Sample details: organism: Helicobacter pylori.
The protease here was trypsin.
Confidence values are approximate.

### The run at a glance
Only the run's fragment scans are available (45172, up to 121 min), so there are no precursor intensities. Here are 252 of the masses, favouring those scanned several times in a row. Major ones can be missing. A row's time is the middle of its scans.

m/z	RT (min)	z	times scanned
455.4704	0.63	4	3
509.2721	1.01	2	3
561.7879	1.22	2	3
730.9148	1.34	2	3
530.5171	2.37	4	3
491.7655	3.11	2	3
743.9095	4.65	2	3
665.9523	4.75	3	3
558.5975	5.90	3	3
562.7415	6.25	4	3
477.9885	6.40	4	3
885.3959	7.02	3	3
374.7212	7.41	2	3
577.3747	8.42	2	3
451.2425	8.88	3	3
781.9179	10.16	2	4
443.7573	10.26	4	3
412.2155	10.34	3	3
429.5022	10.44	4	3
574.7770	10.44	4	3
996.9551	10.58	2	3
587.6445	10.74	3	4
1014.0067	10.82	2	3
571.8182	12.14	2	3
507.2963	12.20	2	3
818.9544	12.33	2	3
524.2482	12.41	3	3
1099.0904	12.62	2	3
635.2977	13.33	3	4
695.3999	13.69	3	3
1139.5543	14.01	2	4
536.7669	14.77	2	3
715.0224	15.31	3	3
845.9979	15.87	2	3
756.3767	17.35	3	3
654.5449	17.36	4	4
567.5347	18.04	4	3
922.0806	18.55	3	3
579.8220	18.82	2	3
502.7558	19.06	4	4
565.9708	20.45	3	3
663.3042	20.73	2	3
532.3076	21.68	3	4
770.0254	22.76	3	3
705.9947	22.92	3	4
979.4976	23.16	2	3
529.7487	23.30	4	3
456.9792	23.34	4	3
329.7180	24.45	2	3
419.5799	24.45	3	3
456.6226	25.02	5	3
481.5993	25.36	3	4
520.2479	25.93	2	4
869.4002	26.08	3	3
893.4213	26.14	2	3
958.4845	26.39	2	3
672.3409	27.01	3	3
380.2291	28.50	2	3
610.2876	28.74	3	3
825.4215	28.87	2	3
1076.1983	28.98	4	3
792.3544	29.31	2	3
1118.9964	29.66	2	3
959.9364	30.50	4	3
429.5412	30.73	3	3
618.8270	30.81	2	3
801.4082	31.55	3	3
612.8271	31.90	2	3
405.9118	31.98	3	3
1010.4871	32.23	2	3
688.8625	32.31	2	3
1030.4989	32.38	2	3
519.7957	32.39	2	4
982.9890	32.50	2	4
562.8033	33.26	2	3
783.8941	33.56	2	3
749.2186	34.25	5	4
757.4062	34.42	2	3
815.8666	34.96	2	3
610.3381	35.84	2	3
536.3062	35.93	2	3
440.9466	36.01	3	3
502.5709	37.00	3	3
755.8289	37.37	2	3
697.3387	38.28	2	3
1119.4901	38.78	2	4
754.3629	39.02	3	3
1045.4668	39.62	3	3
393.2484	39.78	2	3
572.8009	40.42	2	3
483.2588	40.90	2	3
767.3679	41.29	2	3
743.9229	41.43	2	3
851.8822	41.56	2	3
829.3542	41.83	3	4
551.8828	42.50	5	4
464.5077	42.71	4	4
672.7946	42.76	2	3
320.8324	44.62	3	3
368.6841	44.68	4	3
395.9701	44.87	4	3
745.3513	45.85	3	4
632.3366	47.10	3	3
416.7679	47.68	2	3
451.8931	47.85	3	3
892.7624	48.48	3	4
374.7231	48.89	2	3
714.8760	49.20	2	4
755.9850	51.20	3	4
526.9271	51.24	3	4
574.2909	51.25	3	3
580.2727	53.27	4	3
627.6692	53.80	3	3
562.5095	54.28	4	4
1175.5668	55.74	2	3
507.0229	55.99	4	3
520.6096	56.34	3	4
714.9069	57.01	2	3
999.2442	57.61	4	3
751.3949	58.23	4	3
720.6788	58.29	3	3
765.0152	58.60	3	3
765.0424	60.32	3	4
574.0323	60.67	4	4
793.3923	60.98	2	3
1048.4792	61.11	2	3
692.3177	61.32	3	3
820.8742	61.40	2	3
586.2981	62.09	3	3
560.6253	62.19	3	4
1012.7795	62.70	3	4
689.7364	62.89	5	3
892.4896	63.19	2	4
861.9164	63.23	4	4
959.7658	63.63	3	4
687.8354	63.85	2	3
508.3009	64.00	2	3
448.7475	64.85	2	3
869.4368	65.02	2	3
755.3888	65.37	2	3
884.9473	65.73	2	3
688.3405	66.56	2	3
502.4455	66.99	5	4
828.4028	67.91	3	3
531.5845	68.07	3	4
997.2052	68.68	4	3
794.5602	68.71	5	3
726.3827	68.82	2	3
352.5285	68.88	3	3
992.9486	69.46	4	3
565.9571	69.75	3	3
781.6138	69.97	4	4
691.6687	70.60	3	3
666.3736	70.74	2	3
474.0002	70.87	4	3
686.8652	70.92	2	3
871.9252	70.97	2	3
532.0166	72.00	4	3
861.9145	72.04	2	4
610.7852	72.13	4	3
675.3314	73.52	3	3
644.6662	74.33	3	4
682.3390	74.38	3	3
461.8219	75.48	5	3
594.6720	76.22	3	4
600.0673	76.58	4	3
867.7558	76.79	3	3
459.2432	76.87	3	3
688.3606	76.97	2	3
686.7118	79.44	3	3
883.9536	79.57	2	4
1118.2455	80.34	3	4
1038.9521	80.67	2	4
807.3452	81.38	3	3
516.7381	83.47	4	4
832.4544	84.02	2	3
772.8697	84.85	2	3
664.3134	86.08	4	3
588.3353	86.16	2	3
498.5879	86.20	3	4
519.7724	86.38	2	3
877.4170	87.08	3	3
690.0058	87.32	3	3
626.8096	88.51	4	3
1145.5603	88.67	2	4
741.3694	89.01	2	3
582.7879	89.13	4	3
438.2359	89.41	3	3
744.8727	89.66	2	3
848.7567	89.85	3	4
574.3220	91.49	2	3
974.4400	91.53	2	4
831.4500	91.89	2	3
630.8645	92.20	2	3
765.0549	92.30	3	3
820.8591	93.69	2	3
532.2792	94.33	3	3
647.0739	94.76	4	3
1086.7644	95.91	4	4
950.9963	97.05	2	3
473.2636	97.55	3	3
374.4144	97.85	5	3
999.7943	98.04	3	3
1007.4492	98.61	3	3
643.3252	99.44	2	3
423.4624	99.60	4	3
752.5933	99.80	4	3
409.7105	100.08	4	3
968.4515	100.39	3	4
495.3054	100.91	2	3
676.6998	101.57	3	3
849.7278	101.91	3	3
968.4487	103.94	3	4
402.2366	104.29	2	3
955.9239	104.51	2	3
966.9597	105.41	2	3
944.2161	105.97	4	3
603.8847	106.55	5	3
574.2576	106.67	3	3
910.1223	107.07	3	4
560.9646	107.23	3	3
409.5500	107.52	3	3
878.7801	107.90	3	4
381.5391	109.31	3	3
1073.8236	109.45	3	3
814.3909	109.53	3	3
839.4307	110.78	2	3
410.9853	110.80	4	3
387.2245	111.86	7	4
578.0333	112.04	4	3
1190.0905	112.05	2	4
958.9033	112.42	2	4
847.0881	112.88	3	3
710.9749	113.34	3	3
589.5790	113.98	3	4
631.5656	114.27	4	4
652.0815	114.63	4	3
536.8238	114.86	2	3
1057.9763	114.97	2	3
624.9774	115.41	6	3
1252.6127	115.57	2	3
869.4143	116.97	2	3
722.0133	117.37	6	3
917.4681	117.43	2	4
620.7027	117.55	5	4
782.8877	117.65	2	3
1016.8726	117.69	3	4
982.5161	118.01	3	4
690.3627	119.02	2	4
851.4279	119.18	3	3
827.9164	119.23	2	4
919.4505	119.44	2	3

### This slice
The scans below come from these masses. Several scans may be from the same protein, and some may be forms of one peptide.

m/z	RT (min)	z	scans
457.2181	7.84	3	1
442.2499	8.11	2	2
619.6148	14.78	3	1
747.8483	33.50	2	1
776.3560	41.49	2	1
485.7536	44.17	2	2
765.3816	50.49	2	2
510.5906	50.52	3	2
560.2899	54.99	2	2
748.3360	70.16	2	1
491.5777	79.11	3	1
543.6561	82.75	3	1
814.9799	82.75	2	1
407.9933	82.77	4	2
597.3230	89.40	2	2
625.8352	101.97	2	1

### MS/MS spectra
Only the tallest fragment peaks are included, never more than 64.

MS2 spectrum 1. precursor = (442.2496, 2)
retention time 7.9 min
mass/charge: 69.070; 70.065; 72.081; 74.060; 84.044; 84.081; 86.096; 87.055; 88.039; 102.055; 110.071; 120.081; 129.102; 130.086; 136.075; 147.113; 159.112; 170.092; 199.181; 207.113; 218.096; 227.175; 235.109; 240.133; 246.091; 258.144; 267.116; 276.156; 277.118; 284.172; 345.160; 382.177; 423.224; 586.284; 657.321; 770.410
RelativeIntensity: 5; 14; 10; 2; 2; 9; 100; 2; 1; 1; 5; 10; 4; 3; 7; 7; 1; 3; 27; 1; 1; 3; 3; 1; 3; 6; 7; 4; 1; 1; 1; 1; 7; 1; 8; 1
Sequence: IIAYFEK (confidence 0.99)
Source protein: Leucine--tRNA ligase (leuS, Q9ZJ63)
Ions assigned: 84.04 E-H2O immonium; 84.08 K-NH3 immonium; 86.10 L/I immonium; 102.06 E immonium; 120.08 F immonium; 129.10 y1-H2O; 130.09 y1-NH3; 136.08 Y immonium; 147.11 y1; 199.18 a2; 207.11 int(AY-CO); 227.18 b2; 235.11 int(AY); 258.14 y2-H2O; 276.16 y2; 277.12 int(FE); 382.18 int(AYF); 423.22 y3; 586.28 y4; 657.32 y5; 770.41 y6

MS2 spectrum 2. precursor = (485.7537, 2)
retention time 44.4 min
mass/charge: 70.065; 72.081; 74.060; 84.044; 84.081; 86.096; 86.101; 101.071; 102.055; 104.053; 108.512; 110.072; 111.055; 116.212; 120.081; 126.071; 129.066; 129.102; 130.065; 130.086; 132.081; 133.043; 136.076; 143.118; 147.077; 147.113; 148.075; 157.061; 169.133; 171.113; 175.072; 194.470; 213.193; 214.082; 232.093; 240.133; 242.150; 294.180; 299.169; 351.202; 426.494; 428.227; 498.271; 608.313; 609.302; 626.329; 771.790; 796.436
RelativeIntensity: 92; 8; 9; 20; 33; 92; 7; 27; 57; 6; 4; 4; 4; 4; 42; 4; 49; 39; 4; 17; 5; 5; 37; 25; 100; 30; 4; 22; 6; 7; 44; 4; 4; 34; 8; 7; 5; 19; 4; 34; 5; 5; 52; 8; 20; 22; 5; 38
Sequence: SSGLQFGFK (confidence 0.99)
Source protein: Leucine--tRNA ligase (leuS, Q9ZJ63)
Ions assigned: 84.04 Q-NH3 immonium; 84.08 K-NH3 immonium; 86.10 L/I immonium; 101.07 Q immonium; 120.08 F immonium; 129.10 y1-H2O; 130.09 y1-NH3; 143.12 int(GL-CO); 147.08 a2; 147.11 y1; 157.06 b2-H2O; 171.11 int(GL); 175.07 b2; 214.08 b3-H2O; 232.09 b3; 242.15 int(LQ); 294.18 y2; 299.17 int(GLQ); 351.20 y3; 498.27 y4; 609.30 y5-NH3; 626.33 y5; 796.44 y7

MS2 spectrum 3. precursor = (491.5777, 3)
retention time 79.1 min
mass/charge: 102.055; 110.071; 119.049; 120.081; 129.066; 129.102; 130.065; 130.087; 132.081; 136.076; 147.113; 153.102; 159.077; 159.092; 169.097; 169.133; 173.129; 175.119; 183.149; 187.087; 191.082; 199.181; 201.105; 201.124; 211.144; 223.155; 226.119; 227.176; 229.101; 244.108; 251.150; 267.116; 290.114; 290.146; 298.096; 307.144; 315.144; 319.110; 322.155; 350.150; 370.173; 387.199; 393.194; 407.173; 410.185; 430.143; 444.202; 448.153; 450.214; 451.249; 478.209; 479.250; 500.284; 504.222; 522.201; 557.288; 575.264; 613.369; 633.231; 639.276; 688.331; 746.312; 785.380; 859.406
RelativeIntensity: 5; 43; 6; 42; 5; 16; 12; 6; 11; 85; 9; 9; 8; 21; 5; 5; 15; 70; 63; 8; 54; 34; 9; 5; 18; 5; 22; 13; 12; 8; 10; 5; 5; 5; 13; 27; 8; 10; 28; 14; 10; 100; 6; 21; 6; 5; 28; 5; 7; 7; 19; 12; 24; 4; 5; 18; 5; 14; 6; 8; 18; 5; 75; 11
Sequence: YWGAPIPMIHC[+57.0215]K (confidence 0.99)
Source protein: Leucine--tRNA ligase (leuS, Q9ZJ63)
Ions assigned: 110.07 H immonium; 129.10 y1-H2O; 130.09 y1-NH3; 136.08 Y immonium; 147.11 y1; 159.09 W immonium; 226.12 int(GAP); 290.11 y2-NH3; 307.14 y2; 315.14 int(WGA); 322.16 a2; 350.15 b2; 393.19 y6 2+; 407.17 b3; 444.20 y3; 450.21 a4; 478.21 b4; 557.29 y4; 575.26 b5; 639.28 int(PMIHC[+57.0215]); 688.33 y5; 785.38 y6

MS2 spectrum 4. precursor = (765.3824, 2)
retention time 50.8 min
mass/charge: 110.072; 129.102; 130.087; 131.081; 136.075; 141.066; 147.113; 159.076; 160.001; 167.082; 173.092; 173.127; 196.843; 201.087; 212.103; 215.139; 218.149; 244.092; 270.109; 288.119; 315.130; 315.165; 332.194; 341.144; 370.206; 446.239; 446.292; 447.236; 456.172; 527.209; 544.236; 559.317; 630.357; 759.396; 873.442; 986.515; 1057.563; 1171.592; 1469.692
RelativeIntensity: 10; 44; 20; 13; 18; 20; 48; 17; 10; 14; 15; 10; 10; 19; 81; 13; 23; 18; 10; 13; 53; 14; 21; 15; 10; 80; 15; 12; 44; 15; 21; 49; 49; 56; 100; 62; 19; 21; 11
Sequence: ASAENALNEAINNAK (confidence 0.99)
Source protein: Outer inflammatory protein OipA (BB432_02945, A0AAX0RIL0) (or a close relative)
Ions assigned: 129.10 y1-H2O; 130.09 y1-NH3; 131.08 a2; 141.07 b2-H2O; 147.11 y1; 159.08 b2; 173.09 int(AE-CO); 201.09 int(AE); 212.10 b3-H2O; 218.15 y2; 244.09 int(EN); 270.11 int(SAE-H2O); 288.12 int(SAE); 315.13 int(AEN); 315.17 y3-NH3; 332.19 y3; 341.14 b4-H2O; 446.24 y4; 456.17 b5-NH3; 527.21 b6-NH3; 544.24 b6; 559.32 y5; 630.36 y6; 759.40 y7; 873.44 y8; 986.52 y9; 1057.56 y10; 1171.59 y11

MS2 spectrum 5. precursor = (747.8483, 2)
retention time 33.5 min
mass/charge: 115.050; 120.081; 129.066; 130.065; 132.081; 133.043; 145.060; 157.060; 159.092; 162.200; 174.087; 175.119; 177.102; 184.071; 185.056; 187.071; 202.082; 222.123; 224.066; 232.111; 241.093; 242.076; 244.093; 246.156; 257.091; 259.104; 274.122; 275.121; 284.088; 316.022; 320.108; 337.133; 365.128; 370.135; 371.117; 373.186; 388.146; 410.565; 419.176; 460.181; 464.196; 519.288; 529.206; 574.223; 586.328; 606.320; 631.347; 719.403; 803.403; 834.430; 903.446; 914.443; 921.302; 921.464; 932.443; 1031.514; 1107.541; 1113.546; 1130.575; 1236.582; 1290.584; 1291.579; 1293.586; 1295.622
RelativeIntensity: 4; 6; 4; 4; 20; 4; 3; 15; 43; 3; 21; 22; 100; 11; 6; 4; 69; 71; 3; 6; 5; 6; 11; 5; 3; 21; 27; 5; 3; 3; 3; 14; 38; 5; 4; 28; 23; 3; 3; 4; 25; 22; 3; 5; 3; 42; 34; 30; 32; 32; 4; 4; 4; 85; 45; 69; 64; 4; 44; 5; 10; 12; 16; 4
Sequence: NSGEWSDLSSSVAR (confidence 0.99)
Source protein: Leucine--tRNA ligase (leuS, Q9ZJ63)
Ions assigned: 145.06 int(SG); 159.09 W immonium; 174.09 a2; 175.12 y1; 184.07 b2-H2O; 185.06 b2-NH3; 187.07 int(GE); 202.08 b2; 241.09 b3-H2O; 242.08 b3-NH3; 246.16 y2; 259.10 b3; 370.14 b4-H2O; 371.12 b4-NH3; 388.15 b4; 460.18 int(SGEW); 519.29 y5; 574.22 b5; 606.32 y6; 719.40 y7; 834.43 y8; 903.45 y9-H2O; 921.46 y9; 1107.54 y10; 1236.58 y11

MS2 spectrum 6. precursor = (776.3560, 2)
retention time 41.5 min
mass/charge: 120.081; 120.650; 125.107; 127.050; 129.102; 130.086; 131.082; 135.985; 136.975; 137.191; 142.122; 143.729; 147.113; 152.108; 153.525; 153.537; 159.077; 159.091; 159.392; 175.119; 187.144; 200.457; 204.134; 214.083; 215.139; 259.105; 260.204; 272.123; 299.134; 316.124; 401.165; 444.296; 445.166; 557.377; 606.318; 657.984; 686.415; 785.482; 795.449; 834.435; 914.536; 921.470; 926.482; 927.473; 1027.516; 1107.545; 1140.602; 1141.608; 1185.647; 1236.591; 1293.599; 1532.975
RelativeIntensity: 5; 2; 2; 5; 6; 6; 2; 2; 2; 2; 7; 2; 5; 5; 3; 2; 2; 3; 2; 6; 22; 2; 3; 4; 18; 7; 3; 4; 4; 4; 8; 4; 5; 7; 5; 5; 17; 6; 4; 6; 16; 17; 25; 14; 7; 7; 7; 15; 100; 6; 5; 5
Compared with scan 5, the neutral mass is about 57.02 Da heavier. Recurring here: scan 5's y1, y6, y8, y9, y10 and y11. Moved by the same mass: scan 5's b2 to 259.11, b3 to 316.12, b4 to 445.17.
Sequence: [+57.0215]-NSGEWSDLSSSVAR (confidence 0.70)
Source protein: Leucine--tRNA ligase (leuS, Q9ZJ63), if the peptide is right
Ions assigned: 159.09 W immonium; 175.12 y1; 259.11 b2; 316.12 b3; 445.17 b4; 606.32 y6; 834.44 y8; 921.47 y9; 1107.55 y10; 1236.59 y11; 1293.60 y12

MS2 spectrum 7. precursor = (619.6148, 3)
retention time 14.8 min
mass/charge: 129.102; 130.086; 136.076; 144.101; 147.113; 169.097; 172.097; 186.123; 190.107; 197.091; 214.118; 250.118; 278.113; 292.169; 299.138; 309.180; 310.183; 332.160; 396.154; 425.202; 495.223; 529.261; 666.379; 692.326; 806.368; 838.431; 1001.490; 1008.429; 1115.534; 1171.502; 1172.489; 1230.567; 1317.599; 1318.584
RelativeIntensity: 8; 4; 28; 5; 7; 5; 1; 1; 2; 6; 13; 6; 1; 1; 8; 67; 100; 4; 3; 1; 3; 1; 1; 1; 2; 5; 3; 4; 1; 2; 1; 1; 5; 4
Sequence: VNYYSDNYGDKLDYK (confidence 0.99)
Source protein: Outer inflammatory protein OipA (BB432_02945, A0AAX0RIL0)
Ions assigned: 129.10 y1-H2O; 130.09 y1-NH3; 136.08 Y immonium; 147.11 y1; 186.12 a2; 197.09 b2-NH3; 214.12 b2; 425.20 y3; 666.38 y5; 838.43 y7; 1001.49 y8; 1115.53 y9; 1230.57 y10; 1317.60 y11

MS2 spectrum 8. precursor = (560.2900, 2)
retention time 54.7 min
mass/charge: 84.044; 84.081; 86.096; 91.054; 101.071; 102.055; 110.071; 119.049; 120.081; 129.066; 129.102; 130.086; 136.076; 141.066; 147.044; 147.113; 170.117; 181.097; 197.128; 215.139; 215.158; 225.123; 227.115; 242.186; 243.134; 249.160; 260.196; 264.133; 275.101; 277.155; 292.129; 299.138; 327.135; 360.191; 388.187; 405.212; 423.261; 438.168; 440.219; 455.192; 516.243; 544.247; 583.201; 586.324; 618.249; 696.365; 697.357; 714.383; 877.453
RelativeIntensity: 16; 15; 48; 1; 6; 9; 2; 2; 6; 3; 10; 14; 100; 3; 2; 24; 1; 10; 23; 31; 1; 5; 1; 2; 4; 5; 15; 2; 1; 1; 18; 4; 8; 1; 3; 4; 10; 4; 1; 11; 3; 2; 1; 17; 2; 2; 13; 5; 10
Sequence: ELYQYYLK (confidence 0.99)
Source protein: Leucine--tRNA ligase (leuS, Q9ZJ63)
Ions assigned: 84.04 E-H2O immonium; 84.08 K-NH3 immonium; 86.10 L/I immonium; 101.07 Q immonium; 102.06 a1; 129.10 y1-H2O; 130.09 y1-NH3; 136.08 Y immonium; 147.11 y1; 215.14 a2; 225.12 b2-H2O; 242.19 y2-H2O; 243.13 b2; 249.16 int(LY-CO); 260.20 y2; 264.13 int(YQ-CO); 277.16 int(LY); 292.13 int(YQ); 299.14 int(YY-CO); 327.14 int(YY); 388.19 b3-H2O; 405.21 int(LYQ); 423.26 y3; 440.22 int(YYL); 455.19 int(YQY); 516.24 b4-H2O; 586.32 y4; 697.36 y5-NH3; 714.38 y5; 877.45 y6

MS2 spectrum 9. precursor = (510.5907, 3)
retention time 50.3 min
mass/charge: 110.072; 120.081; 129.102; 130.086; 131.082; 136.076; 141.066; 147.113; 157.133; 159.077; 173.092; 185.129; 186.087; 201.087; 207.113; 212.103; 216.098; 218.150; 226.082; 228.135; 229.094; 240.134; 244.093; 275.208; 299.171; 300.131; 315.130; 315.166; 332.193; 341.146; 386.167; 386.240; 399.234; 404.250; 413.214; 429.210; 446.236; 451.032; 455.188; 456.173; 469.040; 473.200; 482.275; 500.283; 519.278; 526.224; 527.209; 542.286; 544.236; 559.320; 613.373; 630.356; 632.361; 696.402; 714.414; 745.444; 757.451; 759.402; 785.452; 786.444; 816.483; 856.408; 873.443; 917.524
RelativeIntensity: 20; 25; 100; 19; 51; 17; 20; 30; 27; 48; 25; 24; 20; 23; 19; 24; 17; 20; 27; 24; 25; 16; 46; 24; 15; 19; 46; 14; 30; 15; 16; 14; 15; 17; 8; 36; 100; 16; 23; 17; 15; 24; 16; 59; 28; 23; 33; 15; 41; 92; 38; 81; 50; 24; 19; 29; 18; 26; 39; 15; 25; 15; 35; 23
Same neutral mass as scan 4, at another charge and at about the same time. Shared peaks include scan 4's y1, y2, y3, y4, y5, y6, y7 and y8.
Sequence: ASAENALNEAINNAK (confidence 0.99)
Source protein: Outer inflammatory protein OipA (BB432_02945, A0AAX0RIL0) (or a close relative)
Ions assigned: 129.10 y1-H2O; 130.09 y1-NH3; 131.08 a2; 141.07 b2-H2O; 147.11 y1; 157.13 int(AL-CO); 159.08 b2; 173.09 int(AE-CO); 185.13 int(AL); 186.09 int(NA); 201.09 int(AE); 212.10 b3-H2O; 216.10 int(EN-CO); 218.15 y2; 226.08 int(EN-H2O); 228.14 int(LN); 229.09 int(NN); 244.09 int(EN); 299.17 int(NAL); 300.13 int(NNA); 315.13 int(AEN); 315.17 y3-NH3; 332.19 y3; 341.15 b4-H2O; 386.17 int(AENA); 413.21 int(NALN); 429.21 y4-NH3; 446.24 y4; 455.19 b5-H2O; 456.17 b5-NH3; 473.20 b5; 526.22 b6-H2O; 527.21 b6-NH3; 544.24 b6; 559.32 y5; 630.36 y6; 759.40 y7; 856.41 y8-NH3; 873.44 y8
Probably mixed in: RIETITALLDEKK, 3+, precursor 510.63. Ions: 275.21 y2; 399.23 b3; 404.25 y3; 500.28 b4; 519.28 y4; 632.36 y5; 714.41 b6; 745.44 y6; 785.45 b7; 816.48 y7

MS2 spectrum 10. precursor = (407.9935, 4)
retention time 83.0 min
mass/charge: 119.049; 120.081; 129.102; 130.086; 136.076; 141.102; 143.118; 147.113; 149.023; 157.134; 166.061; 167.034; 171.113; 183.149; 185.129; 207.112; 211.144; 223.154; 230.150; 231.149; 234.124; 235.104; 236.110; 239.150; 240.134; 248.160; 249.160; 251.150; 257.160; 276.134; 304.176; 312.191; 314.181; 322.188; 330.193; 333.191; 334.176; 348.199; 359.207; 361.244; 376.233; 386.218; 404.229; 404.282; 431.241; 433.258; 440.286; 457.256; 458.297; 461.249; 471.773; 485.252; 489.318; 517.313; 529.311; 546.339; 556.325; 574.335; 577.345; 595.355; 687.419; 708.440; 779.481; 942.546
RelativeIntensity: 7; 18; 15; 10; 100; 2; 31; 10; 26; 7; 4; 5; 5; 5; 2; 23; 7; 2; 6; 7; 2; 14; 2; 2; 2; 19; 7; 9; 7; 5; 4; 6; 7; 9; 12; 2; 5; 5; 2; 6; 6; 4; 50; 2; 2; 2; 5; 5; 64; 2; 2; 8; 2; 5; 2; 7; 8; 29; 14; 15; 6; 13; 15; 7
Sequence: KGAFLGIYAIHPLTK (confidence 0.99)
Source protein: Leucine--tRNA ligase (leuS, Q9ZJ63)
Ions assigned: 120.08 b3-H2O 2+; 129.10 y1-H2O; 130.09 y1-NH3; 136.08 Y immonium; 143.12 int(LG-CO); 147.11 y1; 157.13 int(AI-CO); 171.11 int(LG); 183.15 int(PL-CO); 185.13 int(AI); 211.14 int(PL); 223.15 int(IH-CO); 230.15 y2-H2O; 239.15 b3-H2O; 240.13 b3-NH3; 248.16 y2; 251.15 int(IH); 257.16 b3; 276.13 int(GAF); 312.19 int(PLT); 322.19 int(AIH); 334.18 int(GIY); 361.24 y3; 376.23 a4; 386.22 b4-H2O; 404.23 b4; 440.29 y4-H2O; 458.30 y4; 471.77 y8 2+; 485.25 int(YAIH); 489.32 a5; 517.31 b5; 546.34 a6; 556.33 b6-H2O; 574.34 b6; 577.35 y5-H2O; 595.36 y5; 687.42 b7; 708.44 y6; 779.48 y7; 942.55 y8

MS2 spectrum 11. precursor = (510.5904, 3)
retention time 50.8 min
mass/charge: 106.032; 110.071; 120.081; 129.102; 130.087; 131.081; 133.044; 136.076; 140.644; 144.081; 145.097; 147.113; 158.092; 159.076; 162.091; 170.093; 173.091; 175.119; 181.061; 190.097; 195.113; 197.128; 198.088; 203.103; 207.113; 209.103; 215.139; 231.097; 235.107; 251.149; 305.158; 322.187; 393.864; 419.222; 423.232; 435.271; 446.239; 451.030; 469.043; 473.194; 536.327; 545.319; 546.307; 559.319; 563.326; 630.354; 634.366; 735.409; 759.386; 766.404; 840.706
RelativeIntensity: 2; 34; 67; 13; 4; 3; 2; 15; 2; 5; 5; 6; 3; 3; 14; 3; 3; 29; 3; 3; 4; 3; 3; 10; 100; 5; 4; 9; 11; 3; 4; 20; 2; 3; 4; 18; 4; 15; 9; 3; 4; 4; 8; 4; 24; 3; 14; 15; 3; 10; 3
Same neutral mass as scan 4, at another charge and at about the same time. Recurring here: that scan's b2, y1, y4, y5, y6 and y7.
Sequence: ASAENALNEAINNAK (confidence 0.90)
Source protein: Outer inflammatory protein OipA (BB432_02945, A0AAX0RIL0) (or a close relative)
Ions assigned: 129.10 y1-H2O; 130.09 y1-NH3; 131.08 a2; 147.11 y1; 159.08 b2; 446.24 y4; 473.19 b5; 559.32 y5; 630.35 y6; 759.39 y7

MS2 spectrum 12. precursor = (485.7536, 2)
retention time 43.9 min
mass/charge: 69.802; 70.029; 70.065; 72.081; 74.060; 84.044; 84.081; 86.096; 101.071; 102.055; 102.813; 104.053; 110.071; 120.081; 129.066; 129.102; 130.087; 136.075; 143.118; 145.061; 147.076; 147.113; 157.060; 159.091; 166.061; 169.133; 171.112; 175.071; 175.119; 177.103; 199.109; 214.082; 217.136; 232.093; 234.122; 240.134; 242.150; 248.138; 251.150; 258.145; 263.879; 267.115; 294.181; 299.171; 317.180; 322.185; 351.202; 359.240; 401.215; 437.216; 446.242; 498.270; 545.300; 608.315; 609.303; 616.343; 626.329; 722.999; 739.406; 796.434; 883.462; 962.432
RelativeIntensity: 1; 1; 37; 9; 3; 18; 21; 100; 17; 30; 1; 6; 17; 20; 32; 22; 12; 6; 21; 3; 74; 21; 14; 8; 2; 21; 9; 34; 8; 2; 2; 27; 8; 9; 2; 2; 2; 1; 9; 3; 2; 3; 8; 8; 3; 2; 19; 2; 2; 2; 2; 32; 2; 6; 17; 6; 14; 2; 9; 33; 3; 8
Same precursor as scan 2. The peaks in common include scan 2's b2, b3, y1, y2, y3, y4, y5 and y7.
Sequence: SSGLQFGFK (confidence 0.99)
Source protein: Leucine--tRNA ligase (leuS, Q9ZJ63)
Ions assigned: 84.04 Q-NH3 immonium; 84.08 K-NH3 immonium; 86.10 L/I immonium; 101.07 Q immonium; 120.08 F immonium; 129.10 y1-H2O; 130.09 y1-NH3; 143.12 int(GL-CO); 145.06 int(SG); 147.08 a2; 147.11 y1; 157.06 b2-H2O; 171.11 int(GL); 175.07 b2; 214.08 b3-H2O; 232.09 b3; 240.13 int(SGL-H2O); 242.15 int(LQ); 258.15 int(SGL); 294.18 y2; 299.17 int(GLQ); 351.20 y3; 446.24 int(GLQF); 498.27 y4; 609.30 y5-NH3; 626.33 y5; 739.41 y6; 796.43 y7; 883.46 y8

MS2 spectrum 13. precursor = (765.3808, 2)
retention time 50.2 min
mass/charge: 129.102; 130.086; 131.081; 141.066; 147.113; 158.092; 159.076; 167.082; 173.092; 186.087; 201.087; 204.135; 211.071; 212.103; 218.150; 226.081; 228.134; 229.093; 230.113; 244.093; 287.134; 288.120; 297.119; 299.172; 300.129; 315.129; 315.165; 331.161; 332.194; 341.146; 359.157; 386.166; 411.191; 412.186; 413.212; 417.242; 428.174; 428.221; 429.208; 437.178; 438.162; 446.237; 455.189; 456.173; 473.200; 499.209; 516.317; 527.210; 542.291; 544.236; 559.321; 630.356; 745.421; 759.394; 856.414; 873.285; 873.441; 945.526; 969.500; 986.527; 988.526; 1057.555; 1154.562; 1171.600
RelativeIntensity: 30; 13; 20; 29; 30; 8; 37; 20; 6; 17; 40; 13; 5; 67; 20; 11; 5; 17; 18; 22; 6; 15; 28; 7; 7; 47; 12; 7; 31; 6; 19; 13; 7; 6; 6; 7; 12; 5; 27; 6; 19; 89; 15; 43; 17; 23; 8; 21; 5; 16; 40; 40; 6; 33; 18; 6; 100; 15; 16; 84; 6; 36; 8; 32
Same neutral mass as scan 11, in a different charge state. Shared peaks include scan 11's b2, b5, y1, y4, y5, y6 and y7.
Sequence: ASAENALNEAINNAK (confidence 0.99)
Source protein: Outer inflammatory protein OipA (BB432_02945, A0AAX0RIL0) (or a close relative)
Ions assigned: 129.10 y1-H2O; 130.09 y1-NH3; 131.08 a2; 141.07 b2-H2O; 147.11 y1; 158.09 int(NA-CO); 159.08 b2; 173.09 int(AE-CO); 186.09 int(NA); 201.09 int(AE); 212.10 b3-H2O; 218.15 y2; 226.08 int(EN-H2O); 228.13 int(LN); 229.09 int(NN); 230.11 b3; 244.09 int(EN); 288.12 int(SAE); 297.12 int(AEN-H2O); 299.17 int(NAL); 300.13 int(NNA); 315.13 int(AEN); 315.17 y3-NH3; 331.16 a4; 332.19 y3; 341.15 b4-H2O; 359.16 b4; 386.17 int(AENA); 413.21 int(NALN); 428.22 y8-H2O 2+; 429.21 y4-NH3; 446.24 y4; 455.19 b5-H2O; 456.17 b5-NH3; 473.20 b5; 527.21 b6-NH3; 542.29 y5-NH3; 544.24 b6; 559.32 y5; 630.36 y6; 759.39 y7; 856.41 y8-NH3; 873.44 y8; 969.50 y9-NH3; 986.53 y9; 1057.56 y10; 1171.60 y11

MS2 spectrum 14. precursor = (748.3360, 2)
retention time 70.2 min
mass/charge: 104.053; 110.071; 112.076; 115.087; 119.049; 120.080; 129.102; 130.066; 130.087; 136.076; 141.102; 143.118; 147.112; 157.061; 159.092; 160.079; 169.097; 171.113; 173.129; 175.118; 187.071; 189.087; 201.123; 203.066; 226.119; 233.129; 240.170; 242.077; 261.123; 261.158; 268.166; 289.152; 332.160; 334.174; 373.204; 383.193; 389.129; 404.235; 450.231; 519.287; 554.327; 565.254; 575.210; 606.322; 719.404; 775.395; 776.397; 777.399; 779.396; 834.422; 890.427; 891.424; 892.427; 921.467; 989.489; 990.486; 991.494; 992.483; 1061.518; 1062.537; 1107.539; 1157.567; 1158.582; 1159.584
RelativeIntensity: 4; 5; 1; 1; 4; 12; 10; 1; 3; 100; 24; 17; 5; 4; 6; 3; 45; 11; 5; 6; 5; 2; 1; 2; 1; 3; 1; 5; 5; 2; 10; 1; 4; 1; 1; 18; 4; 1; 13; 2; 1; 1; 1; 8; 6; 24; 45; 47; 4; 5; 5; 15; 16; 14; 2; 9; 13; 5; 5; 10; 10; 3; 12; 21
Compared with scan 5, this peptide measures about 0.98 Da heavier. Recurring here: that scan's y1, y5, y6, y7, y8, y9 and y10. Moved by the same mass: scan 5's b4 to 389.13, b5 to 575.21.
Sequence: N[+0.9840]SGEWSDLSSSVAR (confidence 0.90)
Source protein: Leucine--tRNA ligase (leuS, Q9ZJ63)
Ions assigned: 159.09 W immonium; 175.12 y1; 203.07 b2; 242.08 b3-H2O; 389.13 b4; 519.29 y5; 575.21 b5; 606.32 y6; 719.40 y7; 834.42 y8; 921.47 y9; 1107.54 y10

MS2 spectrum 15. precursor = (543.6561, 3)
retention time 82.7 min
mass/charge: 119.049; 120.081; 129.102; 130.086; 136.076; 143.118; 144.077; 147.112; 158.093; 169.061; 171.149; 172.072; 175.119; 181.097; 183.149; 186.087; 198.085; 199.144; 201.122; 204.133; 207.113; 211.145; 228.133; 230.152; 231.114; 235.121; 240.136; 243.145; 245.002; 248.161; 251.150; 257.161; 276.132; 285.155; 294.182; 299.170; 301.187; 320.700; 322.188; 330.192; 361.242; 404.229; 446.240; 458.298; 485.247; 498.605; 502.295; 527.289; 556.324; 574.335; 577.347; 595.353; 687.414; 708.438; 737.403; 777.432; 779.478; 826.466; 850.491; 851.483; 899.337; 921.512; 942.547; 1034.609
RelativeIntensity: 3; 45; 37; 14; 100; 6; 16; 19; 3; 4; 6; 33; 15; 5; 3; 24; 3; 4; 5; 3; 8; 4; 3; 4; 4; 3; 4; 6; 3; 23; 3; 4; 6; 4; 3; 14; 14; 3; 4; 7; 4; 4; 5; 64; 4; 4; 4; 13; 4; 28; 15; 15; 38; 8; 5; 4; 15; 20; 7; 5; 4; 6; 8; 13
Same neutral mass as scan 10, in a different charge state and at about the same time. The peaks in common include scan 10's y1, y2, y3, y4, y5, y6, y7 and y8.
Sequence: KGAFLGIYAIHPLTK (confidence 0.99)
Source protein: Leucine--tRNA ligase (leuS, Q9ZJ63)
Ions assigned: 120.08 b3-H2O 2+; 129.10 y1-H2O; 130.09 y1-NH3; 136.08 Y immonium; 147.11 y1; 183.15 int(PL-CO); 211.15 int(PL); 230.15 y2-H2O; 235.12 int(HP); 240.14 b3-NH3; 248.16 y2; 251.15 int(IH); 257.16 b3; 276.13 int(GAF); 322.19 int(AIH); 361.24 y3; 404.23 b4; 458.30 y4; 556.32 b6-H2O; 574.34 b6; 577.35 y5-H2O; 595.35 y5; 687.41 b7; 708.44 y6; 779.48 y7; 850.49 b8; 921.51 b9; 942.55 y8; 1034.61 b10

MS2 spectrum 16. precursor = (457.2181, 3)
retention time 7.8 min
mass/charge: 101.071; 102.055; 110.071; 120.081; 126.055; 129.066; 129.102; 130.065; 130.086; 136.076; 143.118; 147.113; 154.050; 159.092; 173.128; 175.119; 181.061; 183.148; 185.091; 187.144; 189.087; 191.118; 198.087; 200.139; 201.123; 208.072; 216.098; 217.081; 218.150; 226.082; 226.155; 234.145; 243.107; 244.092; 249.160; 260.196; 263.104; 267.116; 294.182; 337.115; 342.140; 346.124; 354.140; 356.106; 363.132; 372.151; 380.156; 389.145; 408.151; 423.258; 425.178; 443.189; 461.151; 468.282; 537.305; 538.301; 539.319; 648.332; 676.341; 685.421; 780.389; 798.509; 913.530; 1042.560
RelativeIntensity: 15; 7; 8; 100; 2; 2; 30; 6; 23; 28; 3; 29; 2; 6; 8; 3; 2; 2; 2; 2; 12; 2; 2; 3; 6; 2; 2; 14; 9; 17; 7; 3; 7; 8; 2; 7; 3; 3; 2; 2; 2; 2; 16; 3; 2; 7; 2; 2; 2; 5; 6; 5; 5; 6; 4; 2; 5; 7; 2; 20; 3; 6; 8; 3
Sequence: ENQAFDQNYLK (confidence 0.99)
Source protein: Leucine--tRNA ligase (leuS, Q9ZJ63)
Ions assigned: 101.07 Q immonium; 102.06 a1; 120.08 F immonium; 129.10 y1-H2O; 130.09 y1-NH3; 136.08 Y immonium; 147.11 y1; 216.10 a2; 226.08 b2-H2O; 243.11 int(NQ); 244.09 b2; 260.20 y2; 263.10 int(FD); 354.14 b3-H2O; 372.15 b3; 423.26 y3; 425.18 b4-H2O; 443.19 b4; 537.31 y4; 648.33 y5-NH3; 780.39 y6

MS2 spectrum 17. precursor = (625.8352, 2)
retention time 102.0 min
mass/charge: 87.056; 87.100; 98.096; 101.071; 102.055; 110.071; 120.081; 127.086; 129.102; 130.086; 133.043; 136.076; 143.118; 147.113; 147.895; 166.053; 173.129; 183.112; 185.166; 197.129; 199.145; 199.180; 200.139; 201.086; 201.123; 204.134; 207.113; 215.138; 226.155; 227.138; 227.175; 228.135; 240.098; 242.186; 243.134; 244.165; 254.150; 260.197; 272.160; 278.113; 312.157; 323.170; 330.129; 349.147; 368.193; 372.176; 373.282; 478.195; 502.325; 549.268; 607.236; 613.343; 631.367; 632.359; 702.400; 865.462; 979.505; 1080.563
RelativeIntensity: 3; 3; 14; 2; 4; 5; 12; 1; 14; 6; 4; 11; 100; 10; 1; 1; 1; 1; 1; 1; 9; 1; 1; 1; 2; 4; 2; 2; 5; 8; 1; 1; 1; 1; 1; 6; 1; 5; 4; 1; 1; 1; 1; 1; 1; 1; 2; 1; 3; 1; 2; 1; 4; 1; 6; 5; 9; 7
Sequence: [+57.0215]-ITNYAEELLK (confidence 0.90)
Source protein: Leucine--tRNA ligase (leuS, Q9ZJ63)
Ions assigned: 87.06 N immonium; 102.06 E immonium; 129.10 y1-H2O; 130.09 y1-NH3; 136.08 Y immonium; 143.12 a1; 147.11 y1; 199.18 int(LL-CO); 201.09 int(AE); 215.14 int(EL-CO); 227.18 int(LL); 242.19 y2-H2O; 243.13 int(EL); 244.17 a2; 254.15 b2-H2O; 260.20 y2; 272.16 b2; 278.11 int(NY); 330.13 int(AEE); 368.19 b3-H2O; 372.18 int(EEL); 373.28 y3; 478.20 int(NYAE); 502.33 y4; 549.27 b4; 631.37 y5; 702.40 y6; 865.46 y7; 979.51 y8; 1080.56 y9

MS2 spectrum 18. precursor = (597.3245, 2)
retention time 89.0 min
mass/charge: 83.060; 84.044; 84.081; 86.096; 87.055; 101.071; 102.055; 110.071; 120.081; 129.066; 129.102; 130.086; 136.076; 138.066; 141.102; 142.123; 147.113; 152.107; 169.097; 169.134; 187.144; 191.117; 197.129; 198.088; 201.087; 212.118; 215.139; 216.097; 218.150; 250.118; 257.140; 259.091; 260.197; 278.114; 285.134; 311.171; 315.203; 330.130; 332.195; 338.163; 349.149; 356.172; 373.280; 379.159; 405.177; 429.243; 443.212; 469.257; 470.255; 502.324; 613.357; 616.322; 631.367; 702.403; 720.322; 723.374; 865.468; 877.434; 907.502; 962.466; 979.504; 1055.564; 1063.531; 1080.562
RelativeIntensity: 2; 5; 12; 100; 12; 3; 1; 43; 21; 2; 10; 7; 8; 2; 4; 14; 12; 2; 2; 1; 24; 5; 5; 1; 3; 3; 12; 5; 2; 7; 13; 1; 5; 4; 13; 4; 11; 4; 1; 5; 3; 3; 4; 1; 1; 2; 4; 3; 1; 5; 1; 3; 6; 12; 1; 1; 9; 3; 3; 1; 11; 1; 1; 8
Against scan 17, this peptide measures about 57.02 Da lighter. Recurring here: that scan's y2, y3, y4, y5, y6, y7, y8 and y9. Moved by the same mass: that scan's b2 to 215.14.
Sequence: ITNYAEELLK (confidence 0.99)
Source protein: Leucine--tRNA ligase (leuS, Q9ZJ63)
Ions assigned: 84.04 E-H2O immonium; 84.08 K-NH3 immonium; 86.10 L/I immonium; 87.06 N immonium; 102.06 E immonium; 129.10 y1-H2O; 130.09 y1-NH3; 136.08 Y immonium; 147.11 y1; 187.14 a2; 197.13 b2-H2O; 198.09 int(TN-H2O); 201.09 int(AE); 215.14 b2; 216.10 int(TN); 250.12 int(NY-CO); 259.09 int(EE); 260.20 y2; 278.11 int(NY); 311.17 b3-H2O; 330.13 int(AEE); 349.15 int(NYA); 373.28 y3; 379.16 int(TNY); 443.21 int(AEEL); 502.32 y4; 613.36 y5-H2O; 631.37 y5; 702.40 y6; 865.47 y7; 979.50 y8; 1063.53 y9-NH3; 1080.56 y9

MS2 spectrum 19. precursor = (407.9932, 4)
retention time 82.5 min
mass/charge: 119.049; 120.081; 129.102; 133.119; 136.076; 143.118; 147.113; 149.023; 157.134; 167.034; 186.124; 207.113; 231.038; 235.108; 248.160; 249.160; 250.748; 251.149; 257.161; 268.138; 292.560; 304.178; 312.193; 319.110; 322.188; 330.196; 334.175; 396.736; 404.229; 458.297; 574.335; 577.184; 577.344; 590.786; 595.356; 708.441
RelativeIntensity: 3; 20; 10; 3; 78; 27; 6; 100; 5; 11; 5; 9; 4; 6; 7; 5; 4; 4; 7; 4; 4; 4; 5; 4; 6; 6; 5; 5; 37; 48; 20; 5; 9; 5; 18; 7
The same precursor as scan 10. The peaks in common include scan 10's b3, b4, b6, y1, y2, y4, y5 and y6.
Sequence: KGAFLGIYAIHPLTK (confidence 0.99)
Source protein: Leucine--tRNA ligase (leuS, Q9ZJ63)
Ions assigned: 120.08 b3-H2O 2+; 129.10 y1-H2O; 136.08 Y immonium; 147.11 y1; 186.12 b2; 207.11 int(YA-CO); 235.11 int(YA); 248.16 y2; 251.15 int(IH); 257.16 b3; 312.19 int(PLT); 322.19 int(AIH); 334.18 int(GIY); 404.23 b4; 458.30 y4; 574.34 b6; 577.34 y5-H2O; 595.36 y5; 708.44 y6

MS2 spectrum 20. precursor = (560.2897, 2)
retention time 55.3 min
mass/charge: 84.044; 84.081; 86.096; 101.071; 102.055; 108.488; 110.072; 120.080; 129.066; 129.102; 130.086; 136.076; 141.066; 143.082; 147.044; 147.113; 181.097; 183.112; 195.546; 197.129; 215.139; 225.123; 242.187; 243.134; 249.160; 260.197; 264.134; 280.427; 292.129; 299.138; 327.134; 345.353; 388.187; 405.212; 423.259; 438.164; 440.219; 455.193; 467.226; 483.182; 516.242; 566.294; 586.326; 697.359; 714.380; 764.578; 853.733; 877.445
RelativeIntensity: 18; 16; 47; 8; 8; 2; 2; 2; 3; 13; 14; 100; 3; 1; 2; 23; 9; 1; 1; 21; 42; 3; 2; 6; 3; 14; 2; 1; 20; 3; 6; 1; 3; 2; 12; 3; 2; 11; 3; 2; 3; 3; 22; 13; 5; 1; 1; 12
Same precursor as scan 8. The peaks in common include that scan's b2, y1, y2, y3, y4, y5 and y6.
Sequence: ELYQYYLK (confidence 0.99)
Source protein: Leucine--tRNA ligase (leuS, Q9ZJ63)
Ions assigned: 84.04 E-H2O immonium; 84.08 K-NH3 immonium; 86.10 L/I immonium; 101.07 Q immonium; 102.06 a1; 129.10 y1-H2O; 130.09 y1-NH3; 136.08 Y immonium; 147.11 y1; 215.14 a2; 225.12 b2-H2O; 242.19 y2-H2O; 243.13 b2; 260.20 y2; 264.13 int(YQ-CO); 292.13 int(YQ); 299.14 int(YY-CO); 327.13 int(YY); 388.19 b3-H2O; 405.21 int(LYQ); 423.26 y3; 440.22 int(YYL); 455.19 int(YQY); 516.24 b4-H2O; 586.33 y4; 697.36 y5-NH3; 714.38 y5; 877.45 y6

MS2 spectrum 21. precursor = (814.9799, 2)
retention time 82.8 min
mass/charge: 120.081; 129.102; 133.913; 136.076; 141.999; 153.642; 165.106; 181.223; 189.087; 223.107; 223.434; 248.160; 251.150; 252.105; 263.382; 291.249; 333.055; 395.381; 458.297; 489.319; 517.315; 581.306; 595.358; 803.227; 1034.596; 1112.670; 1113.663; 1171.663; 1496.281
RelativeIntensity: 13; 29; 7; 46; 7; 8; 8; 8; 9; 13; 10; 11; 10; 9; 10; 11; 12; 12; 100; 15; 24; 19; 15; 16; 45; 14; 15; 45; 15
The same neutral mass as scan 10, in a different charge state and at about the same time. Recurring here: that scan's b5, y2, y4 and y5.
Sequence: KGAFLGIYAIHPLTK (confidence 0.90)
Source protein: Leucine--tRNA ligase (leuS, Q9ZJ63)
Ions assigned: 120.08 F immonium; 129.10 y1-H2O; 136.08 Y immonium; 248.16 y2; 251.15 int(IH); 458.30 y4; 489.32 a5; 517.32 b5; 595.36 y5; 1034.60 b10; 1171.66 b11

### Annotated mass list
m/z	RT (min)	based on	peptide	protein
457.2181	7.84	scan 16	ENQAFDQNYLK	leuS
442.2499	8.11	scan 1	IIAYFEK	leuS
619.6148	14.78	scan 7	VNYYSDNYGDKLDYK	Outer inflammatory protein OipA (A0AAX0RIL0)
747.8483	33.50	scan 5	NSGEWSDLSSSVAR	leuS
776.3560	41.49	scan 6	[+57.0215]-NSGEWSDLSSSVAR (uncertain)	leuS, if the peptide is right
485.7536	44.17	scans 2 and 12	SSGLQFGFK	leuS
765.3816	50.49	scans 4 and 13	ASAENALNEAINNAK	Outer inflammatory protein OipA (A0AAX0RIL0) (or a close relative)
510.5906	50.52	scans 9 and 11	ASAENALNEAINNAK	Outer inflammatory protein OipA (A0AAX0RIL0) (or a close relative)
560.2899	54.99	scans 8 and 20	ELYQYYLK	leuS
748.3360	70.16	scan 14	N[+0.9840]SGEWSDLSSSVAR	leuS
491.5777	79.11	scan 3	YWGAPIPMIHC[+57.0215]K	leuS
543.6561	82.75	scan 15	KGAFLGIYAIHPLTK	leuS
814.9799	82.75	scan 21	KGAFLGIYAIHPLTK	leuS
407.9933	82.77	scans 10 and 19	KGAFLGIYAIHPLTK	leuS
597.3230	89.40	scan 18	ITNYAEELLK	leuS
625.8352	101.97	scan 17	[+57.0215]-ITNYAEELLK	leuS

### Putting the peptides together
- Scans 1, 2, 3, 5, 8, 10, 12, 14, 15, 16, 17, 18, 19, 20 and 21: 8 peptides of Leucine--tRNA ligase (leuS, Q9ZJ63). These scans cover residues 183-200, 224-232, 303-317, 378-391, 394-400, 422-433 and 506-516 of its 806 residues. Scan 6 may belong here too.
- Scans 4, 7, 9, 11 and 13: 2 peptides of Outer inflammatory protein OipA (BB432_02945, A0AAX0RIL0). These scans cover residues 44-58 and 276-290 of its 307 residues. 1 of the peptides could also come from a close relative.